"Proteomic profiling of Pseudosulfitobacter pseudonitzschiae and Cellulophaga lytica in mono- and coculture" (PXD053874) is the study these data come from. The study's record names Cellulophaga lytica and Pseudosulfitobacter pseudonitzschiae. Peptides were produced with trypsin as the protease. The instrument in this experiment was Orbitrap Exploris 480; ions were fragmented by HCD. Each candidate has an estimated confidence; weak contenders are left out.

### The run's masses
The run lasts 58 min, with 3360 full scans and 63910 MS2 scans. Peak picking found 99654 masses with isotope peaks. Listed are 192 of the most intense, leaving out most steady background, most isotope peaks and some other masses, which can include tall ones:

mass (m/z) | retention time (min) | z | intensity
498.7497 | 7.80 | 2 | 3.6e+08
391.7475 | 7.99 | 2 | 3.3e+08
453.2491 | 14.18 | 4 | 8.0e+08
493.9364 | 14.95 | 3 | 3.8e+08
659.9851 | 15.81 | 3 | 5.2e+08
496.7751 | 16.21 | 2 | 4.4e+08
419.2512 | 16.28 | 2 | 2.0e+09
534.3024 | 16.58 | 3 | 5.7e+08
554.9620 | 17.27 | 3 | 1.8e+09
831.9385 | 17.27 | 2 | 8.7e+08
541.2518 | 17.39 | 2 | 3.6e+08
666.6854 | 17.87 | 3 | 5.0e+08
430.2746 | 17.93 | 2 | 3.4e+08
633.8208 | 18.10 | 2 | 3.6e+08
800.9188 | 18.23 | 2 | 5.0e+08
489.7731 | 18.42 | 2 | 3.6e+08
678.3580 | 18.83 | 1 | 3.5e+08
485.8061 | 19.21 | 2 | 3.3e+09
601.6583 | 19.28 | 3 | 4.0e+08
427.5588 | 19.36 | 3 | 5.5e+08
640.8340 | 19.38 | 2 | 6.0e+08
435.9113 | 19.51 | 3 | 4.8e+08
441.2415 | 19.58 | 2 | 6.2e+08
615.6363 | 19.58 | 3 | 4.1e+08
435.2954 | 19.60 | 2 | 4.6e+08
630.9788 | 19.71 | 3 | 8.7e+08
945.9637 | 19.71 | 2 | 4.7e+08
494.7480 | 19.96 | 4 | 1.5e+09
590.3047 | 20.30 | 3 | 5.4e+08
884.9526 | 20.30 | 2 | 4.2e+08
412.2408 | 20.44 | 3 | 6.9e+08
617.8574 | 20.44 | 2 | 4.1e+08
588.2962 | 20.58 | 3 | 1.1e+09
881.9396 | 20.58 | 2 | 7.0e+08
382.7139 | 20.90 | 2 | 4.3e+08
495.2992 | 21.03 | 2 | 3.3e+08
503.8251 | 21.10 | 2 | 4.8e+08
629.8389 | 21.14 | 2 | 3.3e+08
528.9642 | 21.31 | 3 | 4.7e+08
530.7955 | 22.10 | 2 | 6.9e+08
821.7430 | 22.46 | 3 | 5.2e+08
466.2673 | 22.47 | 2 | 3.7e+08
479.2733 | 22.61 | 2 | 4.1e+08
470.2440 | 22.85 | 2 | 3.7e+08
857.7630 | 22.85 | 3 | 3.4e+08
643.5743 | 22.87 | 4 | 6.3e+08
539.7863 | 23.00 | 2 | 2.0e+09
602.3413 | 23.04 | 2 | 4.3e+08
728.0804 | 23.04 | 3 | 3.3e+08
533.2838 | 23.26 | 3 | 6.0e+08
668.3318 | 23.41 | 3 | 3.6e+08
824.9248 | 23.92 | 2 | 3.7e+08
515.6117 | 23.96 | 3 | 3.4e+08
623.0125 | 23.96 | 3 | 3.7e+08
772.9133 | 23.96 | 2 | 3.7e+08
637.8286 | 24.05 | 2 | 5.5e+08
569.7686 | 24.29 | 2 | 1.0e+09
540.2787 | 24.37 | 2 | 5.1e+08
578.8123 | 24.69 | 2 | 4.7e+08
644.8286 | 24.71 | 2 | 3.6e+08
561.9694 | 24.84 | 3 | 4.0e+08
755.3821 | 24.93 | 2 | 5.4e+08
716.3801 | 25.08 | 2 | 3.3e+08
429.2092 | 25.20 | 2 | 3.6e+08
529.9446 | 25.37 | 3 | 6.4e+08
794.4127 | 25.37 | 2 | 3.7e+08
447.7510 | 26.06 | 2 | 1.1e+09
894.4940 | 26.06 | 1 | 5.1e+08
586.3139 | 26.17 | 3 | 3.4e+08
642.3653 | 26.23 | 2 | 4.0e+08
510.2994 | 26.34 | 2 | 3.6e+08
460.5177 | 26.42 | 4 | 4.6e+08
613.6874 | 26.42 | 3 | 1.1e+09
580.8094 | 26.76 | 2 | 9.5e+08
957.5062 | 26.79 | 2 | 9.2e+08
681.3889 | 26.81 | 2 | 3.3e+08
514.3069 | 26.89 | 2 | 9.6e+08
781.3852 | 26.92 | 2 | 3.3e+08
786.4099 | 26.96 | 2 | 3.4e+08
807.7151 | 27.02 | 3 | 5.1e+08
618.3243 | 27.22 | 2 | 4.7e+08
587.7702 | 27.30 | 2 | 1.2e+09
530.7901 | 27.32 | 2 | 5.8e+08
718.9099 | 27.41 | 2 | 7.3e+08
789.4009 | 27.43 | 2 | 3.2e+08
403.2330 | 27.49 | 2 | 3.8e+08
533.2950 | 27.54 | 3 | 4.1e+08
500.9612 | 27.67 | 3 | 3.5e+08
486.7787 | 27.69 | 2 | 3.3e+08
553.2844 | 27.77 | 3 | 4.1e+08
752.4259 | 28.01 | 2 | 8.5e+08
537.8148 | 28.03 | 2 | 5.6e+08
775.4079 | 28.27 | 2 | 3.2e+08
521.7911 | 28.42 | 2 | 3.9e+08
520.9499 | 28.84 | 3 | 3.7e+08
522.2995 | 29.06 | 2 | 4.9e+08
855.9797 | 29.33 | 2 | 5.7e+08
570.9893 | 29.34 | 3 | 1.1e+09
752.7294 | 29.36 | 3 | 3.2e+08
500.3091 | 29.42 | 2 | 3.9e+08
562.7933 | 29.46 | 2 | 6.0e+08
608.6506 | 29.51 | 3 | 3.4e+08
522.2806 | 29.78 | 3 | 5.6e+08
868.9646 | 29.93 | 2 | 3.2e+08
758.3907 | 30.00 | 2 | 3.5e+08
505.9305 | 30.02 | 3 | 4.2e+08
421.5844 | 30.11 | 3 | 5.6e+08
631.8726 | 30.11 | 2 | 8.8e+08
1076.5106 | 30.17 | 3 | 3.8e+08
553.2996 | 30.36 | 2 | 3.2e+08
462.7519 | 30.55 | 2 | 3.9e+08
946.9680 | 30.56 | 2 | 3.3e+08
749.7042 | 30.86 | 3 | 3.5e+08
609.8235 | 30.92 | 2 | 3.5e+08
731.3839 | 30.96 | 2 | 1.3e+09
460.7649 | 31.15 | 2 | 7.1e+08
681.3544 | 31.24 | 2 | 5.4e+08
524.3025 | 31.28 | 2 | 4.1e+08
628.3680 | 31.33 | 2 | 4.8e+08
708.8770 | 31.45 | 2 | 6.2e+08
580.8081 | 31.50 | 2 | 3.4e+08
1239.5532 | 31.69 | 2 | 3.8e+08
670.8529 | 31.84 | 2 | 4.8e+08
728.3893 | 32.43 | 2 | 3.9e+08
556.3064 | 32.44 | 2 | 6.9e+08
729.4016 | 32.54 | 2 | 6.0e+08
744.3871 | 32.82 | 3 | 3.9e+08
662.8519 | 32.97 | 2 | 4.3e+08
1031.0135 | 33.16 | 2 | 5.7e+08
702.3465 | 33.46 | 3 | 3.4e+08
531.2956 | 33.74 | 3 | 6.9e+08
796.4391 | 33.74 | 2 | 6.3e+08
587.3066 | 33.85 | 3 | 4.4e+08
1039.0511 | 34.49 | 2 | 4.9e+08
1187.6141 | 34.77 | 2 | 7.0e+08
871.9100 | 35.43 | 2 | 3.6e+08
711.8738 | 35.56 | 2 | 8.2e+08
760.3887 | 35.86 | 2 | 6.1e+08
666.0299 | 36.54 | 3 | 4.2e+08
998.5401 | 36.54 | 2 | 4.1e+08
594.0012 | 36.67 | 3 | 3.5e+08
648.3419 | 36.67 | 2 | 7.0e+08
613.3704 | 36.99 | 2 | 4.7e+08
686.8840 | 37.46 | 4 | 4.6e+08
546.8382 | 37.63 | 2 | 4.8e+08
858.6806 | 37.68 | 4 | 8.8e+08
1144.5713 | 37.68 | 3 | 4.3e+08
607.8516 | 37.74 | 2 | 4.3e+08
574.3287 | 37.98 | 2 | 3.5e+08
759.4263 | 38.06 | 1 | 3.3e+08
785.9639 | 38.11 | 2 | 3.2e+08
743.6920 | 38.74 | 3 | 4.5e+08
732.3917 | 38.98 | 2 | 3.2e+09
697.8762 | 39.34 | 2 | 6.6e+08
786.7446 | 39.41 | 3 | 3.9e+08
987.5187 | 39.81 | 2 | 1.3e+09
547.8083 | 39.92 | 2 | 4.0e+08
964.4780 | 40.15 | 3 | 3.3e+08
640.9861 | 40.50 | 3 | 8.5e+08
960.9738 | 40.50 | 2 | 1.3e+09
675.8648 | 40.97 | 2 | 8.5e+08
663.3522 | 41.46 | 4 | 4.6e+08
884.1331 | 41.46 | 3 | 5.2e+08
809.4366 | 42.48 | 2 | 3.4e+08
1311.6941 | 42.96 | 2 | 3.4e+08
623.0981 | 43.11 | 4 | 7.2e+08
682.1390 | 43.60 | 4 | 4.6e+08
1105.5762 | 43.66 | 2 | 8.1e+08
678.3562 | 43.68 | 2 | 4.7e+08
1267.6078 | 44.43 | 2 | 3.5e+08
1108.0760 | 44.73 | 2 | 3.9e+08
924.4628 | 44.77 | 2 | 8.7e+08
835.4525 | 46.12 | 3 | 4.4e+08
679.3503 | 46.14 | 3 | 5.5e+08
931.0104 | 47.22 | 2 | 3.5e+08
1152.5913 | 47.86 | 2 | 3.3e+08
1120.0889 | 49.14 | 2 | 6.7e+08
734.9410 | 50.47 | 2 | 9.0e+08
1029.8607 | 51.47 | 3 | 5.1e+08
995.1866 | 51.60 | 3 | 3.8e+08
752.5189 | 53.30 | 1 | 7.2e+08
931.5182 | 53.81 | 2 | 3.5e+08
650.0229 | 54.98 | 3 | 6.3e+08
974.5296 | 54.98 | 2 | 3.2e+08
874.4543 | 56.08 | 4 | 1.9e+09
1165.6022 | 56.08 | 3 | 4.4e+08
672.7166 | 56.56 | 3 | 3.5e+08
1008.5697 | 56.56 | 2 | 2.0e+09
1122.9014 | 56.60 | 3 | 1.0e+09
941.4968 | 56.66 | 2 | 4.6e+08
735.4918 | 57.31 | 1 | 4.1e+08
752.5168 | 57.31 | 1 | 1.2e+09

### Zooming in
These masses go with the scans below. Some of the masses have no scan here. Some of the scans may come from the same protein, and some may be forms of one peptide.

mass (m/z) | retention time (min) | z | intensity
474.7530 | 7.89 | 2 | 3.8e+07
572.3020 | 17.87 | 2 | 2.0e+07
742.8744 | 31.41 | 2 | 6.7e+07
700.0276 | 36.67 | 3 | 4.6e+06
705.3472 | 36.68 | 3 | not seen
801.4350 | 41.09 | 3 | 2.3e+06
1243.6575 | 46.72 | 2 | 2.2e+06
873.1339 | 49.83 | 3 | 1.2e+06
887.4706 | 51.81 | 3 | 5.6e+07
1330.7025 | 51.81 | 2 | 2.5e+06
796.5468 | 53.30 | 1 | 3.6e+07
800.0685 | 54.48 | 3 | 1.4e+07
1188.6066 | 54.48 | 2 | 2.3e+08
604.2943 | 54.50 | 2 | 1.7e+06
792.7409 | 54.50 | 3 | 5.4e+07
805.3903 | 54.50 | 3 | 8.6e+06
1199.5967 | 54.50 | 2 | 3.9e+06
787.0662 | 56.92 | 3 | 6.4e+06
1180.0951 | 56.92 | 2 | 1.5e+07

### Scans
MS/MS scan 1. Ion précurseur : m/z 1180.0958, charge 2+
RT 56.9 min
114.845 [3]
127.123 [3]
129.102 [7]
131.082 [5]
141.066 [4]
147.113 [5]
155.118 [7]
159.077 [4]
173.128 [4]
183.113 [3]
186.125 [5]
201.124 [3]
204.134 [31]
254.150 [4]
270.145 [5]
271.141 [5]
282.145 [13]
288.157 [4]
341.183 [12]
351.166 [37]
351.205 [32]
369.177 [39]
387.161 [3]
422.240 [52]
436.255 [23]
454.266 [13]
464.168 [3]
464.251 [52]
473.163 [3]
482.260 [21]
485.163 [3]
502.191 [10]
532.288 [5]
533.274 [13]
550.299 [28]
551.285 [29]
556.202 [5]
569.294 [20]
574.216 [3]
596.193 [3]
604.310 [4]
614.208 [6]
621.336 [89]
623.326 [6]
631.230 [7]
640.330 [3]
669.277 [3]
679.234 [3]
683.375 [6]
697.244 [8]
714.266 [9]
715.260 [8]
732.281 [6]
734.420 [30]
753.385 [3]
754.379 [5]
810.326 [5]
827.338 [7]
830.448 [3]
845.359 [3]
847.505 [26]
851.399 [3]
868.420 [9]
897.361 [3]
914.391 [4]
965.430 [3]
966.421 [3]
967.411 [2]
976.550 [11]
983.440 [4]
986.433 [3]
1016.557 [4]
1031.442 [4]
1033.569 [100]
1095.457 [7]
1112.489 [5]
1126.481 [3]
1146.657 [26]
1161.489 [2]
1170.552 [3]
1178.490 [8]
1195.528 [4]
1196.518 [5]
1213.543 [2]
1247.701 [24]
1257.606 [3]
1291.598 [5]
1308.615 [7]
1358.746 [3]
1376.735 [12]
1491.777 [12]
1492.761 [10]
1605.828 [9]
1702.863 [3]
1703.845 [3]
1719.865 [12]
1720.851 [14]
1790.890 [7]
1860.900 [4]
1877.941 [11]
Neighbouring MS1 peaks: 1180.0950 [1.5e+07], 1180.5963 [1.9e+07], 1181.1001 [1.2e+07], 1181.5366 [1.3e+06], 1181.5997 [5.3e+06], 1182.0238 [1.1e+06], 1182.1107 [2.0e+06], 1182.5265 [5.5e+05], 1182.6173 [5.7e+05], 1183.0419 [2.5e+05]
Suggested sequence: [Gln->pyro-Glu]-QVASISANNDETIGELIAQAFGK, probability 0.99
Protein: Chaperonin GroEL (groEL, F0RCC5)
Fragment matches: {"y1-18": 129.102, "AS-28 internal": 131.082, "AS-18 internal": 141.066, "y1": 147.113, "AS internal": 159.077, "SI-28 internal": 173.128, "a2": 183.113, "y2-18": 186.125, "SI internal": 201.124, "y2": 204.134, "a3": 254.150, "SIS-18 internal": 270.145, "AQA internal": 271.141, "b3": 282.145, "SIS internal": 288.157, "a4": 341.183, "b4-18": 351.166, "y3": 351.205, "b4": 369.177, "SANN internal": 387.161, "y4": 422.240, "a5": 454.266, "b5-18": 464.251, "NNDE internal": 473.163, "b5": 482.260, "y5-17": 533.274, "y5": 550.299, "b6-18": 551.285, "b6": 569.294, "y6-17": 604.310, "y6": 621.336, "b7": 640.330, "y7": 734.420, "b8": 754.379, "y8": 847.505, "b9-17": 851.399, "b9": 868.420, "b10-18": 965.430, "b10-17": 966.421, "y9": 976.550, "b10": 983.440, "y10-17": 1016.557, "y10": 1033.569, "b11-17": 1095.457, "b11": 1112.489, "y11": 1146.657, "b12-18": 1195.528, "b12-17": 1196.518, "b12": 1213.543, "y12": 1247.701, "b13-18": 1308.615, "y13-18": 1358.746, "y13": 1376.735, "y14": 1491.777, "y15": 1605.828, "y16": 1719.865, "b17-18": 1720.851, "y17": 1790.890, "y18-17": 1860.900, "y18": 1877.941}

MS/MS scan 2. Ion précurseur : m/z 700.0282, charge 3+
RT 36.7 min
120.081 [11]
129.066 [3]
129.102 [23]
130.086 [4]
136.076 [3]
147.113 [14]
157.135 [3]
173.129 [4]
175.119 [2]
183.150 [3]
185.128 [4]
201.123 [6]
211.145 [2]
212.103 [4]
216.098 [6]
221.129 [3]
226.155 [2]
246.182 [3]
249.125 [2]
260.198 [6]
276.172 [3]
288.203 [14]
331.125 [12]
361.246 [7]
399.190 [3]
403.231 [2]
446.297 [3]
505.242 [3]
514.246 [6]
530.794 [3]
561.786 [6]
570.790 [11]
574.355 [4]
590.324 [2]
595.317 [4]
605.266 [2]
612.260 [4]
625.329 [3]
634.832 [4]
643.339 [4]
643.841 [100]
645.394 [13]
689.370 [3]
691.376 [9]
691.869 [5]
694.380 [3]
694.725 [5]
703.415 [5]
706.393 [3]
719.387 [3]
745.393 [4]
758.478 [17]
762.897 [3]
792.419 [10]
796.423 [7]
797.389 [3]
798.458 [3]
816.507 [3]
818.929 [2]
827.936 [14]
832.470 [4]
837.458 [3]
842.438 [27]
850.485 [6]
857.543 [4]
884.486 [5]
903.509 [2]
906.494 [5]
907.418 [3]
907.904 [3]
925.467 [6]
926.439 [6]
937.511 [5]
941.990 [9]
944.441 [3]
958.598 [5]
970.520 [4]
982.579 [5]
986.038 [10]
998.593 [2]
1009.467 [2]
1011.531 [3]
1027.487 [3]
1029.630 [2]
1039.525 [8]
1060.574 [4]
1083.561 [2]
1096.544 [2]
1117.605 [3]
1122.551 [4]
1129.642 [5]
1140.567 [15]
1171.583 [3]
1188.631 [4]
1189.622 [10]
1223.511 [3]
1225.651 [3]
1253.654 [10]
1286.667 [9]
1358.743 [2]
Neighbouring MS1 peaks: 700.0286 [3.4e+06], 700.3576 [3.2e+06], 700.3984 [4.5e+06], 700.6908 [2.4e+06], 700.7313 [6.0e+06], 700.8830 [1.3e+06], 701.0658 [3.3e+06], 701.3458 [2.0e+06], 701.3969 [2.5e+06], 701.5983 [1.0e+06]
Suggested sequence: TNDLAGDGTTTATVLAQSIVK + a sodium ion in place of a proton (+21.982 Da) (site open), probability 0.90
Protein: Chaperonin GroEL (groEL, F0RCC5)
Fragment matches: {"y1-18": 129.102, "y1-17": 130.086, "y1": 147.113, "b2": 216.098, "y2": 246.182, "b3": 331.125, "y4": 446.297, "y5": 574.355, "y6": 645.394, "y7": 758.478, "y16^2": 792.419, "y17-18^2": 818.929, "y17^2": 827.936, "y8": 857.543, "y18^2": 884.486, "y19^2": 941.990, "y9": 958.598, "y10": 1029.630, "b13-18": 1223.511}

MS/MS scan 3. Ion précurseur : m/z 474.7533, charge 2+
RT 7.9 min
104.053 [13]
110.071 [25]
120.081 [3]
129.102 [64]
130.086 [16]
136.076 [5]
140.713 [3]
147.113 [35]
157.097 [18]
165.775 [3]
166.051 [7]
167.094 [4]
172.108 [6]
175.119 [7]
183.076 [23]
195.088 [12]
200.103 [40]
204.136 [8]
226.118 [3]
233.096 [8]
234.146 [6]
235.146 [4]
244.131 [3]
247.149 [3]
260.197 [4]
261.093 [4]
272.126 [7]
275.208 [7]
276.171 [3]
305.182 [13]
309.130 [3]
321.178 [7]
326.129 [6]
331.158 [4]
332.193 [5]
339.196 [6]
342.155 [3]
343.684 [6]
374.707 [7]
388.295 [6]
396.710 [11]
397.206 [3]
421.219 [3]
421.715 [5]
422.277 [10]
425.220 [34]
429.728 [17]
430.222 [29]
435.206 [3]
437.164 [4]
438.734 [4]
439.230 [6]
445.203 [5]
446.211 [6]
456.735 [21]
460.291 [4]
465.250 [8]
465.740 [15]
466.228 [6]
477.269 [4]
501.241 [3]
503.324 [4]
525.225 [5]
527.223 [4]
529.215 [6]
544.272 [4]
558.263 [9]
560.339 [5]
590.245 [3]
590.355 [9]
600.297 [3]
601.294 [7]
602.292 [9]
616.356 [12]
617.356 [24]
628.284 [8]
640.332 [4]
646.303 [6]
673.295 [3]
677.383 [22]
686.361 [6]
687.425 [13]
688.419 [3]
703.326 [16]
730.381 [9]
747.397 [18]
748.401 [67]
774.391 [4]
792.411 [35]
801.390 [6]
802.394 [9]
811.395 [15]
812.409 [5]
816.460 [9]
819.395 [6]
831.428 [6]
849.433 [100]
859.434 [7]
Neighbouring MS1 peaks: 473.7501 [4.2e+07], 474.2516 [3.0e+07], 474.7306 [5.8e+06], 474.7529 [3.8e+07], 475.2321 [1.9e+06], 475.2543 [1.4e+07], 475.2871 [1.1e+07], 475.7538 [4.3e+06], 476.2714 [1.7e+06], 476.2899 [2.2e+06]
Suggested sequence: VGDSSDKIK, probability 0.99
Protein: Chaperonin GroEL (groEL, F0RCC5)
Fragment matches: {"a2": 129.102, "y1-17": 130.086, "y1": 147.113, "b2": 157.097, "a3": 244.131, "y2": 260.197, "b3": 272.126, "y6^2": 339.196, "y3": 388.295, "y7^2": 396.710, "y8^2": 425.220, "y4": 503.324, "y5": 590.355, "y6": 677.383, "y7": 792.411, "b8": 802.394, "y8-18": 831.428, "y8": 849.433}

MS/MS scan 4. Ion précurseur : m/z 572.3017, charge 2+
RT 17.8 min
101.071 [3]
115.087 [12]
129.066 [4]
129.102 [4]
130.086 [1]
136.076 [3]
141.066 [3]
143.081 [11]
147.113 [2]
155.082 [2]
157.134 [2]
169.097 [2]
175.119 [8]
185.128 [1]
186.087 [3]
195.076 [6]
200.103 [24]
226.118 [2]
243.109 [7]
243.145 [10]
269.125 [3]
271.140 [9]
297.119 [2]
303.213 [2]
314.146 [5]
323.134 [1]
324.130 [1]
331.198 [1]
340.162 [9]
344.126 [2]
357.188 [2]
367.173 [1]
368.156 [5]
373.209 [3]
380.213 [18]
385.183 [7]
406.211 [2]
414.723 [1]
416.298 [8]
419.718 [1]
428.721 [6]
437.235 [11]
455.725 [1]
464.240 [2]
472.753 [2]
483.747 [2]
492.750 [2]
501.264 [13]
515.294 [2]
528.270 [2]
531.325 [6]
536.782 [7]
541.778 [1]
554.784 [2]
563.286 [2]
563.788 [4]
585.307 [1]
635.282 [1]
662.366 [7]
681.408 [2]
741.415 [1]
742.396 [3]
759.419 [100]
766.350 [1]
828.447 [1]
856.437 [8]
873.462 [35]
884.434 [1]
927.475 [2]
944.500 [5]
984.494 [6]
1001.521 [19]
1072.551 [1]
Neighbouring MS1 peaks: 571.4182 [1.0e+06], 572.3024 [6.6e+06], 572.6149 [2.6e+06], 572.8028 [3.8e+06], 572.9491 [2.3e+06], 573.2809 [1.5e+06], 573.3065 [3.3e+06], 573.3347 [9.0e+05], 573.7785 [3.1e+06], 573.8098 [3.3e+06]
Suggested sequence: AAGANPMDLKR, probability 0.99
Protein: Chaperonin GroEL (groEL, F0RCC5)
Fragment matches: {"AG-28 internal": 101.071, "a2": 115.087, "AG internal": 129.066, "b2": 143.081, "y1": 175.119, "AN internal": 186.087, "b3": 200.103, "GAN internal": 243.109, "a4": 243.145, "b4": 271.140, "y2": 303.213, "AGAN internal": 314.146, "GANP internal": 340.162, "PMD internal": 344.126, "a5": 357.188, "b5-18": 367.173, "b5-17": 368.156, "y6^2": 380.213, "b5": 385.183, "y3": 416.298, "y7-17^2": 428.721, "y7^2": 437.235, "y8-17^2": 464.240, "y8^2": 472.753, "y9-17^2": 492.750, "y9^2": 501.264, "y10-17^2": 528.270, "y4": 531.325, "y10^2": 536.782, "p-17^2": 563.788, "PMDLK internal": 585.307, "y5": 662.366, "y6-18": 741.415, "y6-17": 742.396, "y6": 759.419, "y7-17": 856.437, "y7": 873.462, "y8-17": 927.475, "y8": 944.500, "y9-17": 984.494, "y9": 1001.521, "y10": 1072.551}

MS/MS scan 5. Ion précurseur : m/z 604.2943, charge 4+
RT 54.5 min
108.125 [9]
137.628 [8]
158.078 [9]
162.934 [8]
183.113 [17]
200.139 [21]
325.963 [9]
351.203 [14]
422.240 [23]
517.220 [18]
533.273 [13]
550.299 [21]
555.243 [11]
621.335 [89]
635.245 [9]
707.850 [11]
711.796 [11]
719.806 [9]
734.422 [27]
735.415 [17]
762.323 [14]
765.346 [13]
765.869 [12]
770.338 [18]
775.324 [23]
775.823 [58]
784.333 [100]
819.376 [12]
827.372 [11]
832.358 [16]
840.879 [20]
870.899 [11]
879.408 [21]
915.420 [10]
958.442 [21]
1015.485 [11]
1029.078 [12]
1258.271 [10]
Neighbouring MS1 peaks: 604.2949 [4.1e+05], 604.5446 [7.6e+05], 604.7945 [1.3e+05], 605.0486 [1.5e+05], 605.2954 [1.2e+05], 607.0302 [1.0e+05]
Suggested sequence: QVASISANNDETIGELIAQAFGK with a calcium ion in place of two protons (+37.947 Da) (unlocalised), probability 0.40; something else, probability 0.60
Protein: Chaperonin GroEL (groEL, F0RCC5), if the peptide is right
Fragment matches: {"a2": 200.139, "y3": 351.203, "y4": 422.240, "y5-17": 533.273, "y5": 550.299, "y6": 621.335, "y13^2": 707.850, "y7": 734.422, "y16-17^2": 870.899, "y16^2": 879.408, "y18^2": 958.442}

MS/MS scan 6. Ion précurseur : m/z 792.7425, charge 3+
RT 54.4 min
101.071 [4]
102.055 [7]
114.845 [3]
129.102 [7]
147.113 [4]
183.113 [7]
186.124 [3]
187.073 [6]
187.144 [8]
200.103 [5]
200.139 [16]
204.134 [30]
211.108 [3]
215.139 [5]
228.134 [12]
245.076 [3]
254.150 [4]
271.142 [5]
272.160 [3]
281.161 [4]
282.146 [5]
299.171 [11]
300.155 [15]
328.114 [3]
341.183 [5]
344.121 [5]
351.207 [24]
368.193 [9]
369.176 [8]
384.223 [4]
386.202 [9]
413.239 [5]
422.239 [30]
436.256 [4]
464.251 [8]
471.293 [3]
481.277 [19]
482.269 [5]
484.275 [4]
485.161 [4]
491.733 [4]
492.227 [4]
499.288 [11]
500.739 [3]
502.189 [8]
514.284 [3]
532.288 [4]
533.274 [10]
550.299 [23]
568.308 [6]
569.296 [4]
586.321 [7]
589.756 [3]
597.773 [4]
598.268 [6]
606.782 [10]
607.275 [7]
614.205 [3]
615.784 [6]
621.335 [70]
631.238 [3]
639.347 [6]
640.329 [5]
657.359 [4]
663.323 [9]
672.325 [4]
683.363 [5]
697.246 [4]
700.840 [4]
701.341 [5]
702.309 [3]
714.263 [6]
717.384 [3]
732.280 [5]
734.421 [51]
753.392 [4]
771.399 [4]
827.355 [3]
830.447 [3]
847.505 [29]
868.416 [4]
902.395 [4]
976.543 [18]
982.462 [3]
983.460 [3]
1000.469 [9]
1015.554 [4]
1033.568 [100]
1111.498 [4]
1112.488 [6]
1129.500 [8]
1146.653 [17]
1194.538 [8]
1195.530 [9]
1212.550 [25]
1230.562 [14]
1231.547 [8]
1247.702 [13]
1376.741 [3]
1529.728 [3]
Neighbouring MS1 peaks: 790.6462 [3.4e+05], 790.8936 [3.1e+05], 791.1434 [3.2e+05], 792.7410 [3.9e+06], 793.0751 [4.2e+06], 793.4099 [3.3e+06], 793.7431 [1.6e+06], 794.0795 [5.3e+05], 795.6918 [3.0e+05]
Relative to scan 1, the neutral mass is about 17.03 Da heavier. The peaks in common include that scan's y6, y7, y8, y9, y10, y11, y12 and y13. Moved by the same mass: that scan's b3 to 299.171, b4 to 386.202, b5 to 499.288, b6 to 586.321, b7 to 657.359.
Suggested sequence: QVASISANNDETIGELIAQAFGK, probability 0.99
Protein: Chaperonin GroEL (groEL, F0RCC5)
Fragment matches: {"a1": 101.071, "E immonium": 102.055, "y1-18": 129.102, "y1": 147.113, "y2-18": 186.124, "GE internal": 187.073, "TI-28 internal": 187.144, "AQ internal": 200.103, "a2": 200.139, "y2": 204.134, "b2-17": 211.108, "TI internal": 215.139, "b2": 228.134, "DE internal": 245.076, "ASI-18 internal": 254.150, "AQA internal": 271.142, "ASI internal": 272.160, "b3-18": 281.161, "b3-17": 282.146, "b3": 299.171, "IGE internal": 300.155, "NND internal": 344.121, "y3": 351.207, "b4-18": 368.193, "b4-17": 369.176, "IAQA internal": 384.223, "b4": 386.202, "IGEL internal": 413.239, "y4": 422.239, "a5": 471.293, "b5-18": 481.277, "b5": 499.288, "y5-17": 533.274, "y5": 550.299, "b6-18": 568.308, "b6-17": 569.296, "b6": 586.321, "y6": 621.335, "b7-18": 639.347, "b7-17": 640.329, "b7": 657.359, "y7": 734.421, "b8-18": 753.392, "b8": 771.399, "y8": 847.505, "b9-17": 868.416, "y9": 976.543, "b10-18": 982.462, "b10-18 13C": 983.460, "b10": 1000.469, "y10-18": 1015.554, "y10": 1033.568, "b11-18": 1111.498, "b11-17": 1112.488, "b11": 1129.500, "y11": 1146.653, "b12-18": 1212.550, "b12": 1230.562, "y12": 1247.702, "y13": 1376.741}

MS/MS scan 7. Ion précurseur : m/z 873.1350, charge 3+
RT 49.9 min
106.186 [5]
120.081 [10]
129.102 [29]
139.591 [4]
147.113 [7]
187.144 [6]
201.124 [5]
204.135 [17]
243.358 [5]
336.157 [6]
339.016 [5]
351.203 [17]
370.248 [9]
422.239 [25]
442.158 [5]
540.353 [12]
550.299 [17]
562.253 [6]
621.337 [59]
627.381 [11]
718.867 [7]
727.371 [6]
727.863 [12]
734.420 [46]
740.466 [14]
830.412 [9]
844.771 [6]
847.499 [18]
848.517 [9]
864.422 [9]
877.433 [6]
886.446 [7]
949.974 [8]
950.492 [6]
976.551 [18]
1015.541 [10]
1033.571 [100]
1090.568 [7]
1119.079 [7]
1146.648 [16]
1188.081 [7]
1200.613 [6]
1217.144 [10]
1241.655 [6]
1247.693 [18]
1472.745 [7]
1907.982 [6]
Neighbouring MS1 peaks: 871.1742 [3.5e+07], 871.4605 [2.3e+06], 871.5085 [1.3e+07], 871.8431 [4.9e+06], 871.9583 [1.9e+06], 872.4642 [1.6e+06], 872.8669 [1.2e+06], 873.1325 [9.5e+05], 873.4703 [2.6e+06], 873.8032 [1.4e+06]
Against scan 6, this peptide measures about 241.18 Da heavier. Shared peaks include scan 6's y5, y6, y7, y8, y9, y10, y11 and y12. Shifted by that mass: that scan's b3 to 540.353 (b5 here), b4 to 627.381 (b6 here), b5 to 740.466 (b7 here), b10 to 1241.655 (b12 here).
Suggested sequence: IKQVASISANNDETIGELIAQAFGK, probability 0.99
Protein: Chaperonin GroEL (groEL, F0RCC5)
Fragment matches: {"F immonium": 120.081, "y1-18": 129.102, "y1": 147.113, "SI internal": 201.124, "y2": 204.135, "y3": 351.203, "b3": 370.248, "y4": 422.239, "b5": 540.353, "y5": 550.299, "y6": 621.337, "b6": 627.381, "b14-18^2": 727.371, "b14-17^2": 727.863, "y7": 734.420, "b7": 740.466, "y8": 847.499, "b17-17^2": 877.433, "y9": 976.551, "y10-18": 1015.541, "y10": 1033.571, "y11": 1146.648, "b12": 1241.655, "y12": 1247.693}

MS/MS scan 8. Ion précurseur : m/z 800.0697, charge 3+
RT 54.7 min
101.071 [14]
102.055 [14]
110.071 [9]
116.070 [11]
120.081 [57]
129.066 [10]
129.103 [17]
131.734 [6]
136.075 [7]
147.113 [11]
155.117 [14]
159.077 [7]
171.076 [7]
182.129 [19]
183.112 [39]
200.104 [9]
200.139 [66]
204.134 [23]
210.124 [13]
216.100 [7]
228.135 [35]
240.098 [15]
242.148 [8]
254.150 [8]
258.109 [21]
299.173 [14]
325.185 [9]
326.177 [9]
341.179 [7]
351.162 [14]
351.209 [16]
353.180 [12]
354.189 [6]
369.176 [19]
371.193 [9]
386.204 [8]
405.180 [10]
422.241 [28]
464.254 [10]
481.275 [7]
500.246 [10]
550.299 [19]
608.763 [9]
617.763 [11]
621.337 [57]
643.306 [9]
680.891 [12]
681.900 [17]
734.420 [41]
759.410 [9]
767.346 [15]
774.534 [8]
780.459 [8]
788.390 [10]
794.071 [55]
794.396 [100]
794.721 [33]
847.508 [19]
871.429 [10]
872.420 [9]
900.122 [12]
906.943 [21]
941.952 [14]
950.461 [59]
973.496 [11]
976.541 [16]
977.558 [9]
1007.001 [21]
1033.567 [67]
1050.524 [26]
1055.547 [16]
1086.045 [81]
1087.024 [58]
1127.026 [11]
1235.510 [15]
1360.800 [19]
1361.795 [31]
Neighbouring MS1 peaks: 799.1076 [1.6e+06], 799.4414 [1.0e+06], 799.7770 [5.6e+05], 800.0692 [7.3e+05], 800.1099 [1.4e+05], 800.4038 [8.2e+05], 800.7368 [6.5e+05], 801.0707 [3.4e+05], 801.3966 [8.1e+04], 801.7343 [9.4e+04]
Compared with scan 6, the neutral mass is about 21.98 Da heavier. Shared peaks include that scan's y3, y4, y5, y6, y7, y8, y9 and y10.
Suggested sequence: QVASISANNDETIGELIAQAFGK + a sodium ion in place of a proton (+21.982 Da) (site open), probability 0.90
Protein: Chaperonin GroEL (groEL, F0RCC5)
Fragment matches: {"a1": 101.071, "E immonium": 102.055, "F immonium": 120.081, "y1-18": 129.103, "y1": 147.113, "AS internal": 159.077, "AQ internal": 200.104, "a2": 200.139, "y2": 204.134, "b2-18": 210.124, "b2": 228.135, "b3": 299.173, "y3": 351.209, "b4-17": 369.176, "b4": 386.204, "y4": 422.241, "b5-18": 481.275, "y5": 550.299, "y6": 621.337, "y7": 734.420, "p-18^3": 794.071, "p-17^3": 794.396, "y8": 847.508, "y16^2": 871.429, "y17^2": 906.943, "y18-17^2": 941.952, "y18^2": 950.461, "y9": 976.541, "y19^2": 1007.001, "y10": 1033.567, "y20^2": 1050.524, "y21^2": 1086.045, "b12-17": 1235.510}

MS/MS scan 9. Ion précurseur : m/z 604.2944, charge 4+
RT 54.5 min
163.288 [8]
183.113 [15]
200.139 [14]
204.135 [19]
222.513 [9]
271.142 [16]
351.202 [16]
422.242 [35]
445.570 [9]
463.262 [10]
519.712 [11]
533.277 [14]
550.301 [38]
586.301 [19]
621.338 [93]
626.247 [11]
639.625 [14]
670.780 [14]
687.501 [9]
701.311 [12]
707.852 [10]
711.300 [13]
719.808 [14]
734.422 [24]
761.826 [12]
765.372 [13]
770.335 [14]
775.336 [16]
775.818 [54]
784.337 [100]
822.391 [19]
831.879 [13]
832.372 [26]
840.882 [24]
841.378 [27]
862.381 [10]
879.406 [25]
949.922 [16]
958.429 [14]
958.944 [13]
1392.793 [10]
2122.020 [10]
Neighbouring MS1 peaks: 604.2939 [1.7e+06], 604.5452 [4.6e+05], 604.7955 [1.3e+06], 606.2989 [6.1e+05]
Compared with scan 6, the neutral mass is about 37.94 Da heavier. Recurring here: scan 6's y2, y3, y4, y5, y6 and y7.
Suggested sequence: QVASISANNDETIGELIAQAFGK + a calcium ion in place of two protons (+37.947 Da) (site open), probability 0.90
Protein: Chaperonin GroEL (groEL, F0RCC5)
Fragment matches: {"a2": 200.139, "y2": 204.135, "AQA internal": 271.142, "y3": 351.202, "y4": 422.242, "y5-17": 533.277, "y5": 550.301, "y6": 621.338, "y13^2": 707.852, "y7": 734.422, "y14^2": 765.372, "y15^2": 822.391, "y16^2": 879.406, "y18-17^2": 949.922}

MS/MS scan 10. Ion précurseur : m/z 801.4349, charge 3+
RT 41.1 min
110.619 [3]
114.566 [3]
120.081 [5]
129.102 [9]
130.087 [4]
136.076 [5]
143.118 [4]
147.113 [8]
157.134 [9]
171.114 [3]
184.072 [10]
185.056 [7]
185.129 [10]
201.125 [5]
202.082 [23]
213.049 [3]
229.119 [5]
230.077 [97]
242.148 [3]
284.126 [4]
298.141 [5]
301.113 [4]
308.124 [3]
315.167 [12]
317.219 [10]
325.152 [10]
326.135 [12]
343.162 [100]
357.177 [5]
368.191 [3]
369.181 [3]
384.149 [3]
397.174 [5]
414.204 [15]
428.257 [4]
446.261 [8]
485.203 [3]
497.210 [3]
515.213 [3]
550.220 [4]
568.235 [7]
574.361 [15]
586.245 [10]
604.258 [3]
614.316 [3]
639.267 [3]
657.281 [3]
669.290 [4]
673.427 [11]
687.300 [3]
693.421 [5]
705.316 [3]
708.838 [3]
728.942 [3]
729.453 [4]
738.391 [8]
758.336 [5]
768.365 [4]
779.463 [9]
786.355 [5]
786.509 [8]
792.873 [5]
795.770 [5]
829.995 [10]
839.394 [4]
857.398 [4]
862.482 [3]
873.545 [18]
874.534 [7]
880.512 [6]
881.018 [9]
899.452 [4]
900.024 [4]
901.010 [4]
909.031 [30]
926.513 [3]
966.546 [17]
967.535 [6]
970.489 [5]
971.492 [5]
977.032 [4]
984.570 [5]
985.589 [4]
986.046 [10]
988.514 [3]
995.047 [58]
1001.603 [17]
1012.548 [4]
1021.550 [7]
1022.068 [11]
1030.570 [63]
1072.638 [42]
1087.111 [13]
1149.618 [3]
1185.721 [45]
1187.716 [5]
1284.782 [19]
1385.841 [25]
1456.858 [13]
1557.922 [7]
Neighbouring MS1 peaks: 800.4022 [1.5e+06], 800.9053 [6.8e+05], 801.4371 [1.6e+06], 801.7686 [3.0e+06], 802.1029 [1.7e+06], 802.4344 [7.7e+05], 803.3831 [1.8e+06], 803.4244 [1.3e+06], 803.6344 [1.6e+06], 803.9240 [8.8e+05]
Suggested sequence: NDLAGDGTTTATVLAQSIVKEGLK, probability 0.99
Protein: Chaperonin GroEL (groEL, F0RCC5)
Fragment matches: {"y1-18": 129.102, "y1-17": 130.087, "GL-28 internal": 143.118, "y1": 147.113, "LA-28 internal": 157.134, "GL internal": 171.114, "LA internal": 185.129, "TV internal": 201.125, "a2": 202.082, "b2-17": 213.049, "DL internal": 229.119, "b2": 230.077, "LAG internal": 242.148, "AGDG internal": 301.113, "a3": 315.167, "y3": 317.219, "b3-18": 325.152, "b3-17": 326.135, "b3": 343.162, "DLAG internal": 357.177, "b4-17": 397.174, "b4": 414.204, "y4-18": 428.257, "y4": 446.261, "b6-18": 568.235, "y5": 574.361, "b6": 586.245, "y6": 673.427, "y13^2": 693.421, "y14^2": 728.942, "y15^2": 779.463, "y7": 786.509, "y16^2": 829.995, "y8": 873.545, "y17^2": 880.512, "y17^2 13C": 881.018, "y18-18^2": 900.024, "y18^2": 909.031, "y19^2": 966.546, "y9-17": 984.570, "y20-18^2": 986.046, "y20^2": 995.047, "y9": 1001.603, "y21-18^2": 1021.550, "y21-17^2": 1022.068, "y21^2": 1030.570, "y10": 1072.638, "y22^2": 1087.111, "y11": 1185.721, "y12": 1284.782, "y13": 1385.841, "y14": 1456.858, "y15": 1557.922}

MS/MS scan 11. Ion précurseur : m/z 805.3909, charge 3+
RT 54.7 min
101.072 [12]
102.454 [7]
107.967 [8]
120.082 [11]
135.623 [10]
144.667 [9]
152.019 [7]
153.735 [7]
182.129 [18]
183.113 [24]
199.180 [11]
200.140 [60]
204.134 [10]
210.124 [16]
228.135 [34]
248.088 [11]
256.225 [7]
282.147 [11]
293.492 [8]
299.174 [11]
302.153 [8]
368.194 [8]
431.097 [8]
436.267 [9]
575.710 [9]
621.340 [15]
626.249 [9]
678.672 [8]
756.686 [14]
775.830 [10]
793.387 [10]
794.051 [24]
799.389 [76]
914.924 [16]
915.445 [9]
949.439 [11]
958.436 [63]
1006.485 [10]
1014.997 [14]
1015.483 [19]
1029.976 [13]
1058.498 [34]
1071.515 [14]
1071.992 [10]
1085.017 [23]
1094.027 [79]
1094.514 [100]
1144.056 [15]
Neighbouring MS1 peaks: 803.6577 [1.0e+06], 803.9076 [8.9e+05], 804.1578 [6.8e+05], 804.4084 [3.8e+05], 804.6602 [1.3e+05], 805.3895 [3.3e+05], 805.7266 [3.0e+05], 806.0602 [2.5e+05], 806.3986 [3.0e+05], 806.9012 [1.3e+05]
Suggested sequence: QVASISANNDETIGELIAQAFGK, carrying a calcium ion in place of two protons (+37.947 Da) at an undetermined site, probability 0.40; something else, probability 0.60
Protein: Chaperonin GroEL (groEL, F0RCC5), if the peptide is right
Fragment matches: {"a1": 101.072, "F immonium": 120.082, "a2": 200.140, "y2": 204.134, "b2-18": 210.124, "b2": 228.135, "b3-17": 282.147, "b3": 299.174, "b4-18": 368.194, "y6": 621.340, "p-18^3": 799.389, "y17^2": 914.924, "y18-18^2": 949.439, "y18^2": 958.436, "y19-17^2": 1006.485, "y19^2": 1014.997, "y20^2": 1058.498, "y10": 1071.515, "y21-18^2": 1085.017, "y21^2": 1094.027}

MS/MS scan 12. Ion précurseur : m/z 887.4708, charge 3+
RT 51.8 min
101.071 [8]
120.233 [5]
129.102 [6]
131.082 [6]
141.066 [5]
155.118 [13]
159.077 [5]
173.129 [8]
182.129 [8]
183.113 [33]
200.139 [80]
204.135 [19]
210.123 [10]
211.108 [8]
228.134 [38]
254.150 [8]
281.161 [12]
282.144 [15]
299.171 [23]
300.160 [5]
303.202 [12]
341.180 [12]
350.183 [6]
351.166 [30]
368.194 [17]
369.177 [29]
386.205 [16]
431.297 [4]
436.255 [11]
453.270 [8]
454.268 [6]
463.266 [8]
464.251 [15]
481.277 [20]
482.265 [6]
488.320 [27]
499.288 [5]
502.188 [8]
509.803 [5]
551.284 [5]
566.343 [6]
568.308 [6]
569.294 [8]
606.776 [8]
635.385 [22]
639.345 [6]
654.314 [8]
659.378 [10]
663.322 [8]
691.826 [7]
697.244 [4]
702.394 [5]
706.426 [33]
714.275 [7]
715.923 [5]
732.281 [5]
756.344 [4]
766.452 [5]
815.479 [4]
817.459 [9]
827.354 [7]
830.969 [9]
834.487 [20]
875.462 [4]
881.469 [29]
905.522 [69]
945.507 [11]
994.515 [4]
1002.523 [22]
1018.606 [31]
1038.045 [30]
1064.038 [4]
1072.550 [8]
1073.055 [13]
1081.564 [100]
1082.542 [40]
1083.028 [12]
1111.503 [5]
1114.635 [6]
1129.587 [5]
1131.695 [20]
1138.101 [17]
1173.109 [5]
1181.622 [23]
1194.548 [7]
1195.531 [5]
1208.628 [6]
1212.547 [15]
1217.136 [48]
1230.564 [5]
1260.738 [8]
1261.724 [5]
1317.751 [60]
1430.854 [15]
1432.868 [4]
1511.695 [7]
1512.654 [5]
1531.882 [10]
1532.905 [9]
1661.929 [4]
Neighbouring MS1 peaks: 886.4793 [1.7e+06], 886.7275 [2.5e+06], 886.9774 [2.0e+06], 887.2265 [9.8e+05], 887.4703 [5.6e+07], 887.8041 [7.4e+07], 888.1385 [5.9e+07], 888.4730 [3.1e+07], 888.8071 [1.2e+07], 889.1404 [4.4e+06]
Against scan 6, the neutral mass is about 284.18 Da heavier. Shared peaks include that scan's b2, b3, b4, b5, b12 and y2. Shifted by that mass: that scan's y1 to 431.297 (y4 here), y3 to 635.385 (y6 here), y4 to 706.426 (y7 here), y5 to 834.487 (y8 here), y6 to 905.522 (y9 here).
Suggested sequence: QVASISANNDETIGELIAQAFGKVGK, probability 0.99
Protein: Chaperonin GroEL (groEL, F0RCC5)
Fragment matches: {"a1": 101.071, "y1-18": 129.102, "AS-28 internal": 131.082, "AS-18 internal": 141.066, "AS internal": 159.077, "a2": 200.139, "y2": 204.135, "b2-18": 210.123, "b2-17": 211.108, "b2": 228.134, "b3-18": 281.161, "b3-17": 282.144, "b3": 299.171, "y3": 303.202, "b4-18": 368.194, "b4-17": 369.177, "b4": 386.205, "y4": 431.297, "y9^2": 453.270, "b5-18": 481.277, "b5-17": 482.265, "y5": 488.320, "b5": 499.288, "y10^2": 509.803, "y11^2": 566.343, "b6-18": 568.308, "b6-17": 569.294, "y6": 635.385, "b7-18": 639.345, "y13^2": 659.378, "y7": 706.426, "y14^2": 715.923, "y15^2": 766.452, "y8-17": 817.459, "y16^2": 830.969, "y8": 834.487, "p-18^3": 881.469, "y9": 905.522, "y18^2": 945.507, "y19^2": 1002.523, "y10": 1018.606, "y20^2": 1038.045, "y21-18^2": 1072.550, "y21-17^2": 1073.055, "y21^2": 1081.564, "b11-18": 1111.503, "y22-17^2": 1129.587, "y11": 1131.695, "y22^2": 1138.101, "y23-17^2": 1173.109, "y23^2": 1181.622, "y24-17^2": 1208.628, "b12-18": 1212.547, "y24^2": 1217.136, "b12": 1230.564, "y12": 1260.738, "y13": 1317.751, "y14": 1430.854, "b15-18": 1511.695, "y15": 1531.882}

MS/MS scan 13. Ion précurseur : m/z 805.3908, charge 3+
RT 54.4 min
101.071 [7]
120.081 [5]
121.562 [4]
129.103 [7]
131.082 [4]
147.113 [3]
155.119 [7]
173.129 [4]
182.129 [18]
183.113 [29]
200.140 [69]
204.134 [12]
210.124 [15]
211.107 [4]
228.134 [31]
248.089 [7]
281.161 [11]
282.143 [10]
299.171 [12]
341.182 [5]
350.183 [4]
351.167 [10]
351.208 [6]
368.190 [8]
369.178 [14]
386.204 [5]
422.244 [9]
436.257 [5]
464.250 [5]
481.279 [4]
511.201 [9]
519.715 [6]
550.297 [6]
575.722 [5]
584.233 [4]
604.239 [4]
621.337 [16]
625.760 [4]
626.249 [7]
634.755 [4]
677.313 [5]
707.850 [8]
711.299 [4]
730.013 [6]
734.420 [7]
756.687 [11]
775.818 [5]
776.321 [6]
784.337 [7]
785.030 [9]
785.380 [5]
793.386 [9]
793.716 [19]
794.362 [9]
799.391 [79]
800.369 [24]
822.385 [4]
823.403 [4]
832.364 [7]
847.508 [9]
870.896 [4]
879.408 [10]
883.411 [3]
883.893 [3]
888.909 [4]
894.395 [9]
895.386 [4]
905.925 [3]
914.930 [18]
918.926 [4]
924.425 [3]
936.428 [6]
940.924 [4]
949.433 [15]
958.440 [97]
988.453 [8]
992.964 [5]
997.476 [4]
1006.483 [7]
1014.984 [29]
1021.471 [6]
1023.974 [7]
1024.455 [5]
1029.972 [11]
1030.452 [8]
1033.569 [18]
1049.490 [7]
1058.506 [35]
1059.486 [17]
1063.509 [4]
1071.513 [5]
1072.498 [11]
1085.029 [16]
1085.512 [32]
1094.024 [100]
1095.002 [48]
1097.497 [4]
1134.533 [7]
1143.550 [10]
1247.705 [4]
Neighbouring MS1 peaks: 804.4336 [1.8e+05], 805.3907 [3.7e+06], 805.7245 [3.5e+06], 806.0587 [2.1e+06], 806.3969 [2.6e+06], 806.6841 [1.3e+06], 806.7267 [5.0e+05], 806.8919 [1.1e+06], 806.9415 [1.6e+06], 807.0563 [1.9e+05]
The same neutral mass as scan 9, at another charge and at about the same time. The peaks in common include that scan's y3, y4, y5, y6, y7, y13^2, y15^2 and y16^2.
Suggested sequence: QVASISANNDETIGELIAQAFGK, carrying a calcium ion in place of two protons (+37.947 Da) at an undetermined site, probability 0.90
Protein: Chaperonin GroEL (groEL, F0RCC5)
Fragment matches: {"a1": 101.071, "F immonium": 120.081, "y1-18": 129.103, "y1": 147.113, "a2": 200.140, "y2": 204.134, "b2-18": 210.124, "b2-17": 211.107, "b2": 228.134, "b3-18": 281.161, "b3-17": 282.143, "b3": 299.171, "y3": 351.208, "b4-18": 368.190, "b4-17": 369.178, "b4": 386.204, "y4": 422.244, "b5-18": 481.279, "y5": 550.297, "y6": 621.337, "y13^2": 707.850, "y7": 734.420, "p-18^3": 799.391, "y15^2": 822.385, "y8": 847.508, "y16-17^2": 870.896, "y16^2": 879.408, "y17-18^2": 905.925, "y17^2": 914.930, "y18-18^2": 949.433, "y18^2": 958.440, "y19-17^2": 1006.483, "y19^2": 1014.984, "y10": 1033.569, "y20-18^2": 1049.490, "y20^2": 1058.506, "y21-17^2": 1085.512, "y21^2": 1094.024, "y22-18^2": 1134.533, "y22^2": 1143.550, "y12": 1247.705}

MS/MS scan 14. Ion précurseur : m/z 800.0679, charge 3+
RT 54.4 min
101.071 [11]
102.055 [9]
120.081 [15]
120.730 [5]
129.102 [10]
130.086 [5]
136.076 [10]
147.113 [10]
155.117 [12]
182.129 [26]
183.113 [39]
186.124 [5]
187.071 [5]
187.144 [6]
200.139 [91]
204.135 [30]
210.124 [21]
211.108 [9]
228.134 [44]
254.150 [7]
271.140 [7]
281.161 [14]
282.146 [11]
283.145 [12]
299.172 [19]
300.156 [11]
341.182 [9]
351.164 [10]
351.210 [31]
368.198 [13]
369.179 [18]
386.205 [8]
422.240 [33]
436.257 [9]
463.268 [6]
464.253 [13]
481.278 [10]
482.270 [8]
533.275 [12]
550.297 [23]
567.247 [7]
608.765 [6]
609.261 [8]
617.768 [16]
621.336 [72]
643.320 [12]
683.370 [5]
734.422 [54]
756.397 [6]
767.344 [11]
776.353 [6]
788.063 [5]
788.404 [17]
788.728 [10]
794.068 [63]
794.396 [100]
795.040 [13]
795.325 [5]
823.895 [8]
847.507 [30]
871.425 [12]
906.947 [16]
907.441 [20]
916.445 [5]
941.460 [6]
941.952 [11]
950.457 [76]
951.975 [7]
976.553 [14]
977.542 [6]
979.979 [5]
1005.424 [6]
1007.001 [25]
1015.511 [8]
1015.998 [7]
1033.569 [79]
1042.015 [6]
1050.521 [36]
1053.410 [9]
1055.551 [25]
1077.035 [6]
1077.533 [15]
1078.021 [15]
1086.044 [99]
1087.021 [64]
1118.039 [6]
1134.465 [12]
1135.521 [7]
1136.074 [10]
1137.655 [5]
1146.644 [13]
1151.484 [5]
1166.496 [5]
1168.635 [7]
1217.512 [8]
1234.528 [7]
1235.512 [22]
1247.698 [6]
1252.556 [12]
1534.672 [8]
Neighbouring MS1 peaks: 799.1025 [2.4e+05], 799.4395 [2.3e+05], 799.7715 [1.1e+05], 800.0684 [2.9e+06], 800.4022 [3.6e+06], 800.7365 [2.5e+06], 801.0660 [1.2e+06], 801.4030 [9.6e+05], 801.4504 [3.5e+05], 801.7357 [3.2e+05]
The same precursor as scan 8 and at about the same time. The peaks in common include that scan's y9, y10, y16^2, y17^2, y18^2, y19^2, y20^2 and y21^2.
Suggested sequence: QVASISANNDETIGELIAQAFGK with a sodium ion in place of a proton (+21.982 Da); the site is not settled, probability 0.90
Protein: Chaperonin GroEL (groEL, F0RCC5)
Fragment matches: {"a1": 101.071, "E immonium": 102.055, "F immonium": 120.081, "y1-18": 129.102, "y1-17": 130.086, "y1": 147.113, "y2-18": 186.124, "GE internal": 187.071, "a2": 200.139, "y2": 204.135, "b2-18": 210.124, "b2-17": 211.108, "b2": 228.134, "AQA internal": 271.140, "b3-18": 281.161, "b3-17": 282.146, "b3": 299.172, "IGE internal": 300.156, "b4-18": 368.198, "b4-17": 369.179, "b4": 386.205, "y4": 422.240, "b5-18": 481.278, "y5-17": 533.275, "y5": 550.297, "y6": 621.336, "y7": 734.422, "p-18^3": 794.068, "p-17^3": 794.396, "y8": 847.507, "y16^2": 871.425, "y17^2": 906.947, "y17^2 13C": 907.441, "y18-18^2": 941.460, "y18-17^2": 941.952, "y18^2": 950.457, "y9": 976.553, "b10-17": 1005.424, "y19^2": 1007.001, "y10": 1033.569, "y20-17^2": 1042.015, "y20^2": 1050.521, "y21-18^2": 1077.035, "y21-17^2": 1077.533, "y21^2": 1086.044, "b11-17": 1134.465, "y11": 1146.644, "b11": 1151.484, "b12-18": 1234.528, "b12-17": 1235.512, "y12": 1247.698, "b12": 1252.556, "b15-17": 1534.672}

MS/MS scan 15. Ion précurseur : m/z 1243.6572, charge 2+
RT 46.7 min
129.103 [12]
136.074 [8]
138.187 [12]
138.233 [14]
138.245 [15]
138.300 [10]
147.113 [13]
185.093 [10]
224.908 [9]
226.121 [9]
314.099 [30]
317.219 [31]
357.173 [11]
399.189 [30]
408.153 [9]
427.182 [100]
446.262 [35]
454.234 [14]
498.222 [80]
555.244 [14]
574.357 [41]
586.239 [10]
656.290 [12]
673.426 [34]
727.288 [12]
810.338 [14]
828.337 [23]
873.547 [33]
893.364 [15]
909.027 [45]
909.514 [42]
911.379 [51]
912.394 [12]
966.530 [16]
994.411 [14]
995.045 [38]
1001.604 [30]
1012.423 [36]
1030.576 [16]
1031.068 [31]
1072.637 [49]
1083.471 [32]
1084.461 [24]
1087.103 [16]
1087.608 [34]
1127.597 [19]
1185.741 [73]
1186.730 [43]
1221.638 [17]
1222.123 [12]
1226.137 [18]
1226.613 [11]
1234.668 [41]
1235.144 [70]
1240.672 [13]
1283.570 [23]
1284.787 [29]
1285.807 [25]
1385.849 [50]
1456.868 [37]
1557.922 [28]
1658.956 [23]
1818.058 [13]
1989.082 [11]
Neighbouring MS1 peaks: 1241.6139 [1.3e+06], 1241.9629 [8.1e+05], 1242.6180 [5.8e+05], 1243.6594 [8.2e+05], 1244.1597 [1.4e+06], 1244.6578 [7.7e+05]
Relative to scan 10, the neutral mass is about 84.02 Da heavier. Shared peaks include that scan's y13, y14, y15, y18^2, y19^2, y20^2, y21^2 and y22^2. Shifted by that mass: that scan's b2 to 314.099 (b3 here), b3 to 427.182 (b4 here), b4 to 498.222 (b5 here).
Suggested sequence: TN[Ammonia-loss]DLAGDGTTTATVLAQSIVKEGLK, probability 0.70; something else, probability 0.30
Protein: Chaperonin GroEL (groEL, F0RCC5), if the peptide is right
Fragment matches: {"y1-18": 129.103, "y1": 147.113, "b3": 314.099, "y3": 317.219, "a4": 399.189, "b4": 427.182, "y4": 446.262, "b5": 498.222, "b6": 555.244, "y5": 574.357, "y6": 673.426, "b8": 727.288, "b9-18": 810.338, "b9": 828.337, "y8": 873.547, "y18^2": 909.027, "b10-18": 911.379, "y19^2": 966.530, "y20^2": 995.045, "y9": 1001.604, "b11-18": 1012.423, "y21^2": 1030.576, "y10": 1072.637, "b12-18": 1083.471, "b12-17": 1084.461, "y22^2": 1087.103, "y22^2 13C": 1087.608, "y11": 1185.741, "p-18^2": 1234.668, "p-17^2": 1235.144, "b14-18": 1283.570, "y12": 1284.787, "y13": 1385.849, "y14": 1456.868, "y15": 1557.922, "y16": 1658.956, "y20": 1989.082}

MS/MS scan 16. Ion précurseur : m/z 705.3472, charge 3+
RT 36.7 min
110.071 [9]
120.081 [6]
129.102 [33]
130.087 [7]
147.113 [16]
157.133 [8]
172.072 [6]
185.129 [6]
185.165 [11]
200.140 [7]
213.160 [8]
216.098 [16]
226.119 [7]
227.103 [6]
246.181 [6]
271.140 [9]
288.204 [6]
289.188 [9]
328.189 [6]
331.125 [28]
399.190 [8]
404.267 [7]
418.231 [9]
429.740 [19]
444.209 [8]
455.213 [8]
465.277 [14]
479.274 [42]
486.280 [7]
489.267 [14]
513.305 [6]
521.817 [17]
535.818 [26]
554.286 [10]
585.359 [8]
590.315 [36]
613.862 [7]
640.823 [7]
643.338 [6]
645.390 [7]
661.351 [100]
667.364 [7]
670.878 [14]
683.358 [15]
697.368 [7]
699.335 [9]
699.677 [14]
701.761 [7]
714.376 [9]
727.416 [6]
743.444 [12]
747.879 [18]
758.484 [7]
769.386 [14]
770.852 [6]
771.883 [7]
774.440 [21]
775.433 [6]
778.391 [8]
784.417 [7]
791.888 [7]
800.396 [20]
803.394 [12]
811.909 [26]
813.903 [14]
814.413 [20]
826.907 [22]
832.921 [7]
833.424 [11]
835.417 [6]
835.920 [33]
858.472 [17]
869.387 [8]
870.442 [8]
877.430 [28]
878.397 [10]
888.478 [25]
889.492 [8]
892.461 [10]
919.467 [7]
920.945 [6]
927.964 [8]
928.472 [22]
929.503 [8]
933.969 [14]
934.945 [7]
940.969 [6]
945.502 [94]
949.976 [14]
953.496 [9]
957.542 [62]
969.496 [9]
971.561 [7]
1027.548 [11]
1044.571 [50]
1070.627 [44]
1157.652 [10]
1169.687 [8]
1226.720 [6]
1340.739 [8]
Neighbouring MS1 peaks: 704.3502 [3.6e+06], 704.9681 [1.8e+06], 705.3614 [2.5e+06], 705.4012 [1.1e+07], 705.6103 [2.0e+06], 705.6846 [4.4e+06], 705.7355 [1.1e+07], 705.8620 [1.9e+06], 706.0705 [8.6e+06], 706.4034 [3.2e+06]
Suggested sequence: TNDLAGDGTTTATVLAQSIVK and a calcium ion in place of two protons (+37.947 Da), position not fixed by the fragments, probability 0.40; something else, probability 0.60
Protein: Chaperonin GroEL (groEL, F0RCC5), if the peptide is right
Fragment matches: {"y1-18": 129.102, "y1-17": 130.087, "y1": 147.113, "b2": 216.098, "y2": 246.181, "b3": 331.125, "b4": 444.209, "y6": 645.390, "p-18^3": 699.335, "p-17^3": 699.677, "y7": 758.484, "y15^2": 771.883, "y16-17^2": 791.888, "y16^2": 800.396, "y17-18^2": 826.907, "y17^2": 835.920, "y18^2": 892.461, "y19-18^2": 940.969, "y19^2": 949.976}

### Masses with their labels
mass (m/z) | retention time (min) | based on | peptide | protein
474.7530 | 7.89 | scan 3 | VGDSSDKIK | groEL
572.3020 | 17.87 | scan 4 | AAGANPMDLKR | groEL
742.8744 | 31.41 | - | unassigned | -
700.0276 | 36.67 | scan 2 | TNDLAGDGTTTATVLAQSIVK, carrying a sodium ion in place of a proton (+21.982 Da) at an undetermined site | groEL
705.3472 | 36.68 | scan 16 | TNDLAGDGTTTATVLAQSIVK, carrying a calcium ion in place of two protons (+37.947 Da) at an undetermined site (only a guess) | groEL, if the peptide is right
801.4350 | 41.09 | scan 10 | NDLAGDGTTTATVLAQSIVKEGLK | groEL
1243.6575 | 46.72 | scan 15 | TN[Ammonia-loss]DLAGDGTTTATVLAQSIVKEGLK (uncertain) | groEL, if the peptide is right
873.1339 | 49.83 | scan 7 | IKQVASISANNDETIGELIAQAFGK | groEL
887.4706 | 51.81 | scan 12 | QVASISANNDETIGELIAQAFGKVGK | groEL
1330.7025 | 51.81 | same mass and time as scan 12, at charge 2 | QVASISANNDETIGELIAQAFGKVGK | groEL
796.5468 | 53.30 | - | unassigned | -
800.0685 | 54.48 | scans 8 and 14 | QVASISANNDETIGELIAQAFGK with a sodium ion in place of a proton (+21.982 Da); the site is not settled | groEL
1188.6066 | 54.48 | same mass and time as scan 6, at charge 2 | QVASISANNDETIGELIAQAFGK | groEL
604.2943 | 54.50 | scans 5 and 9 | QVASISANNDETIGELIAQAFGK with a calcium ion in place of two protons (+37.947 Da) (unlocalised) | groEL
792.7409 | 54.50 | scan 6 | QVASISANNDETIGELIAQAFGK | groEL
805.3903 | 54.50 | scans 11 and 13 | QVASISANNDETIGELIAQAFGK and a calcium ion in place of two protons (+37.947 Da), position not fixed by the fragments | groEL
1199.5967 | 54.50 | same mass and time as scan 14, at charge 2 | QVASISANNDETIGELIAQAFGK with a sodium ion in place of a proton (+21.982 Da); the site is not settled | groEL
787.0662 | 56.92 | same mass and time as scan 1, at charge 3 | [Gln->pyro-Glu]-QVASISANNDETIGELIAQAFGK | groEL
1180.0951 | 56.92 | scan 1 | [Gln->pyro-Glu]-QVASISANNDETIGELIAQAFGK | groEL

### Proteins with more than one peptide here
- Scans 1, 2, 3, 4, 6, 7, 8, 9, 10, 12, 13 and 14: 7 peptides of Chaperonin GroEL (groEL, F0RCC5). These scans cover residues 80-104, 107-117 and 137-171 of its 544 residues. Scans 5, 11, 15 and 16 may belong here too.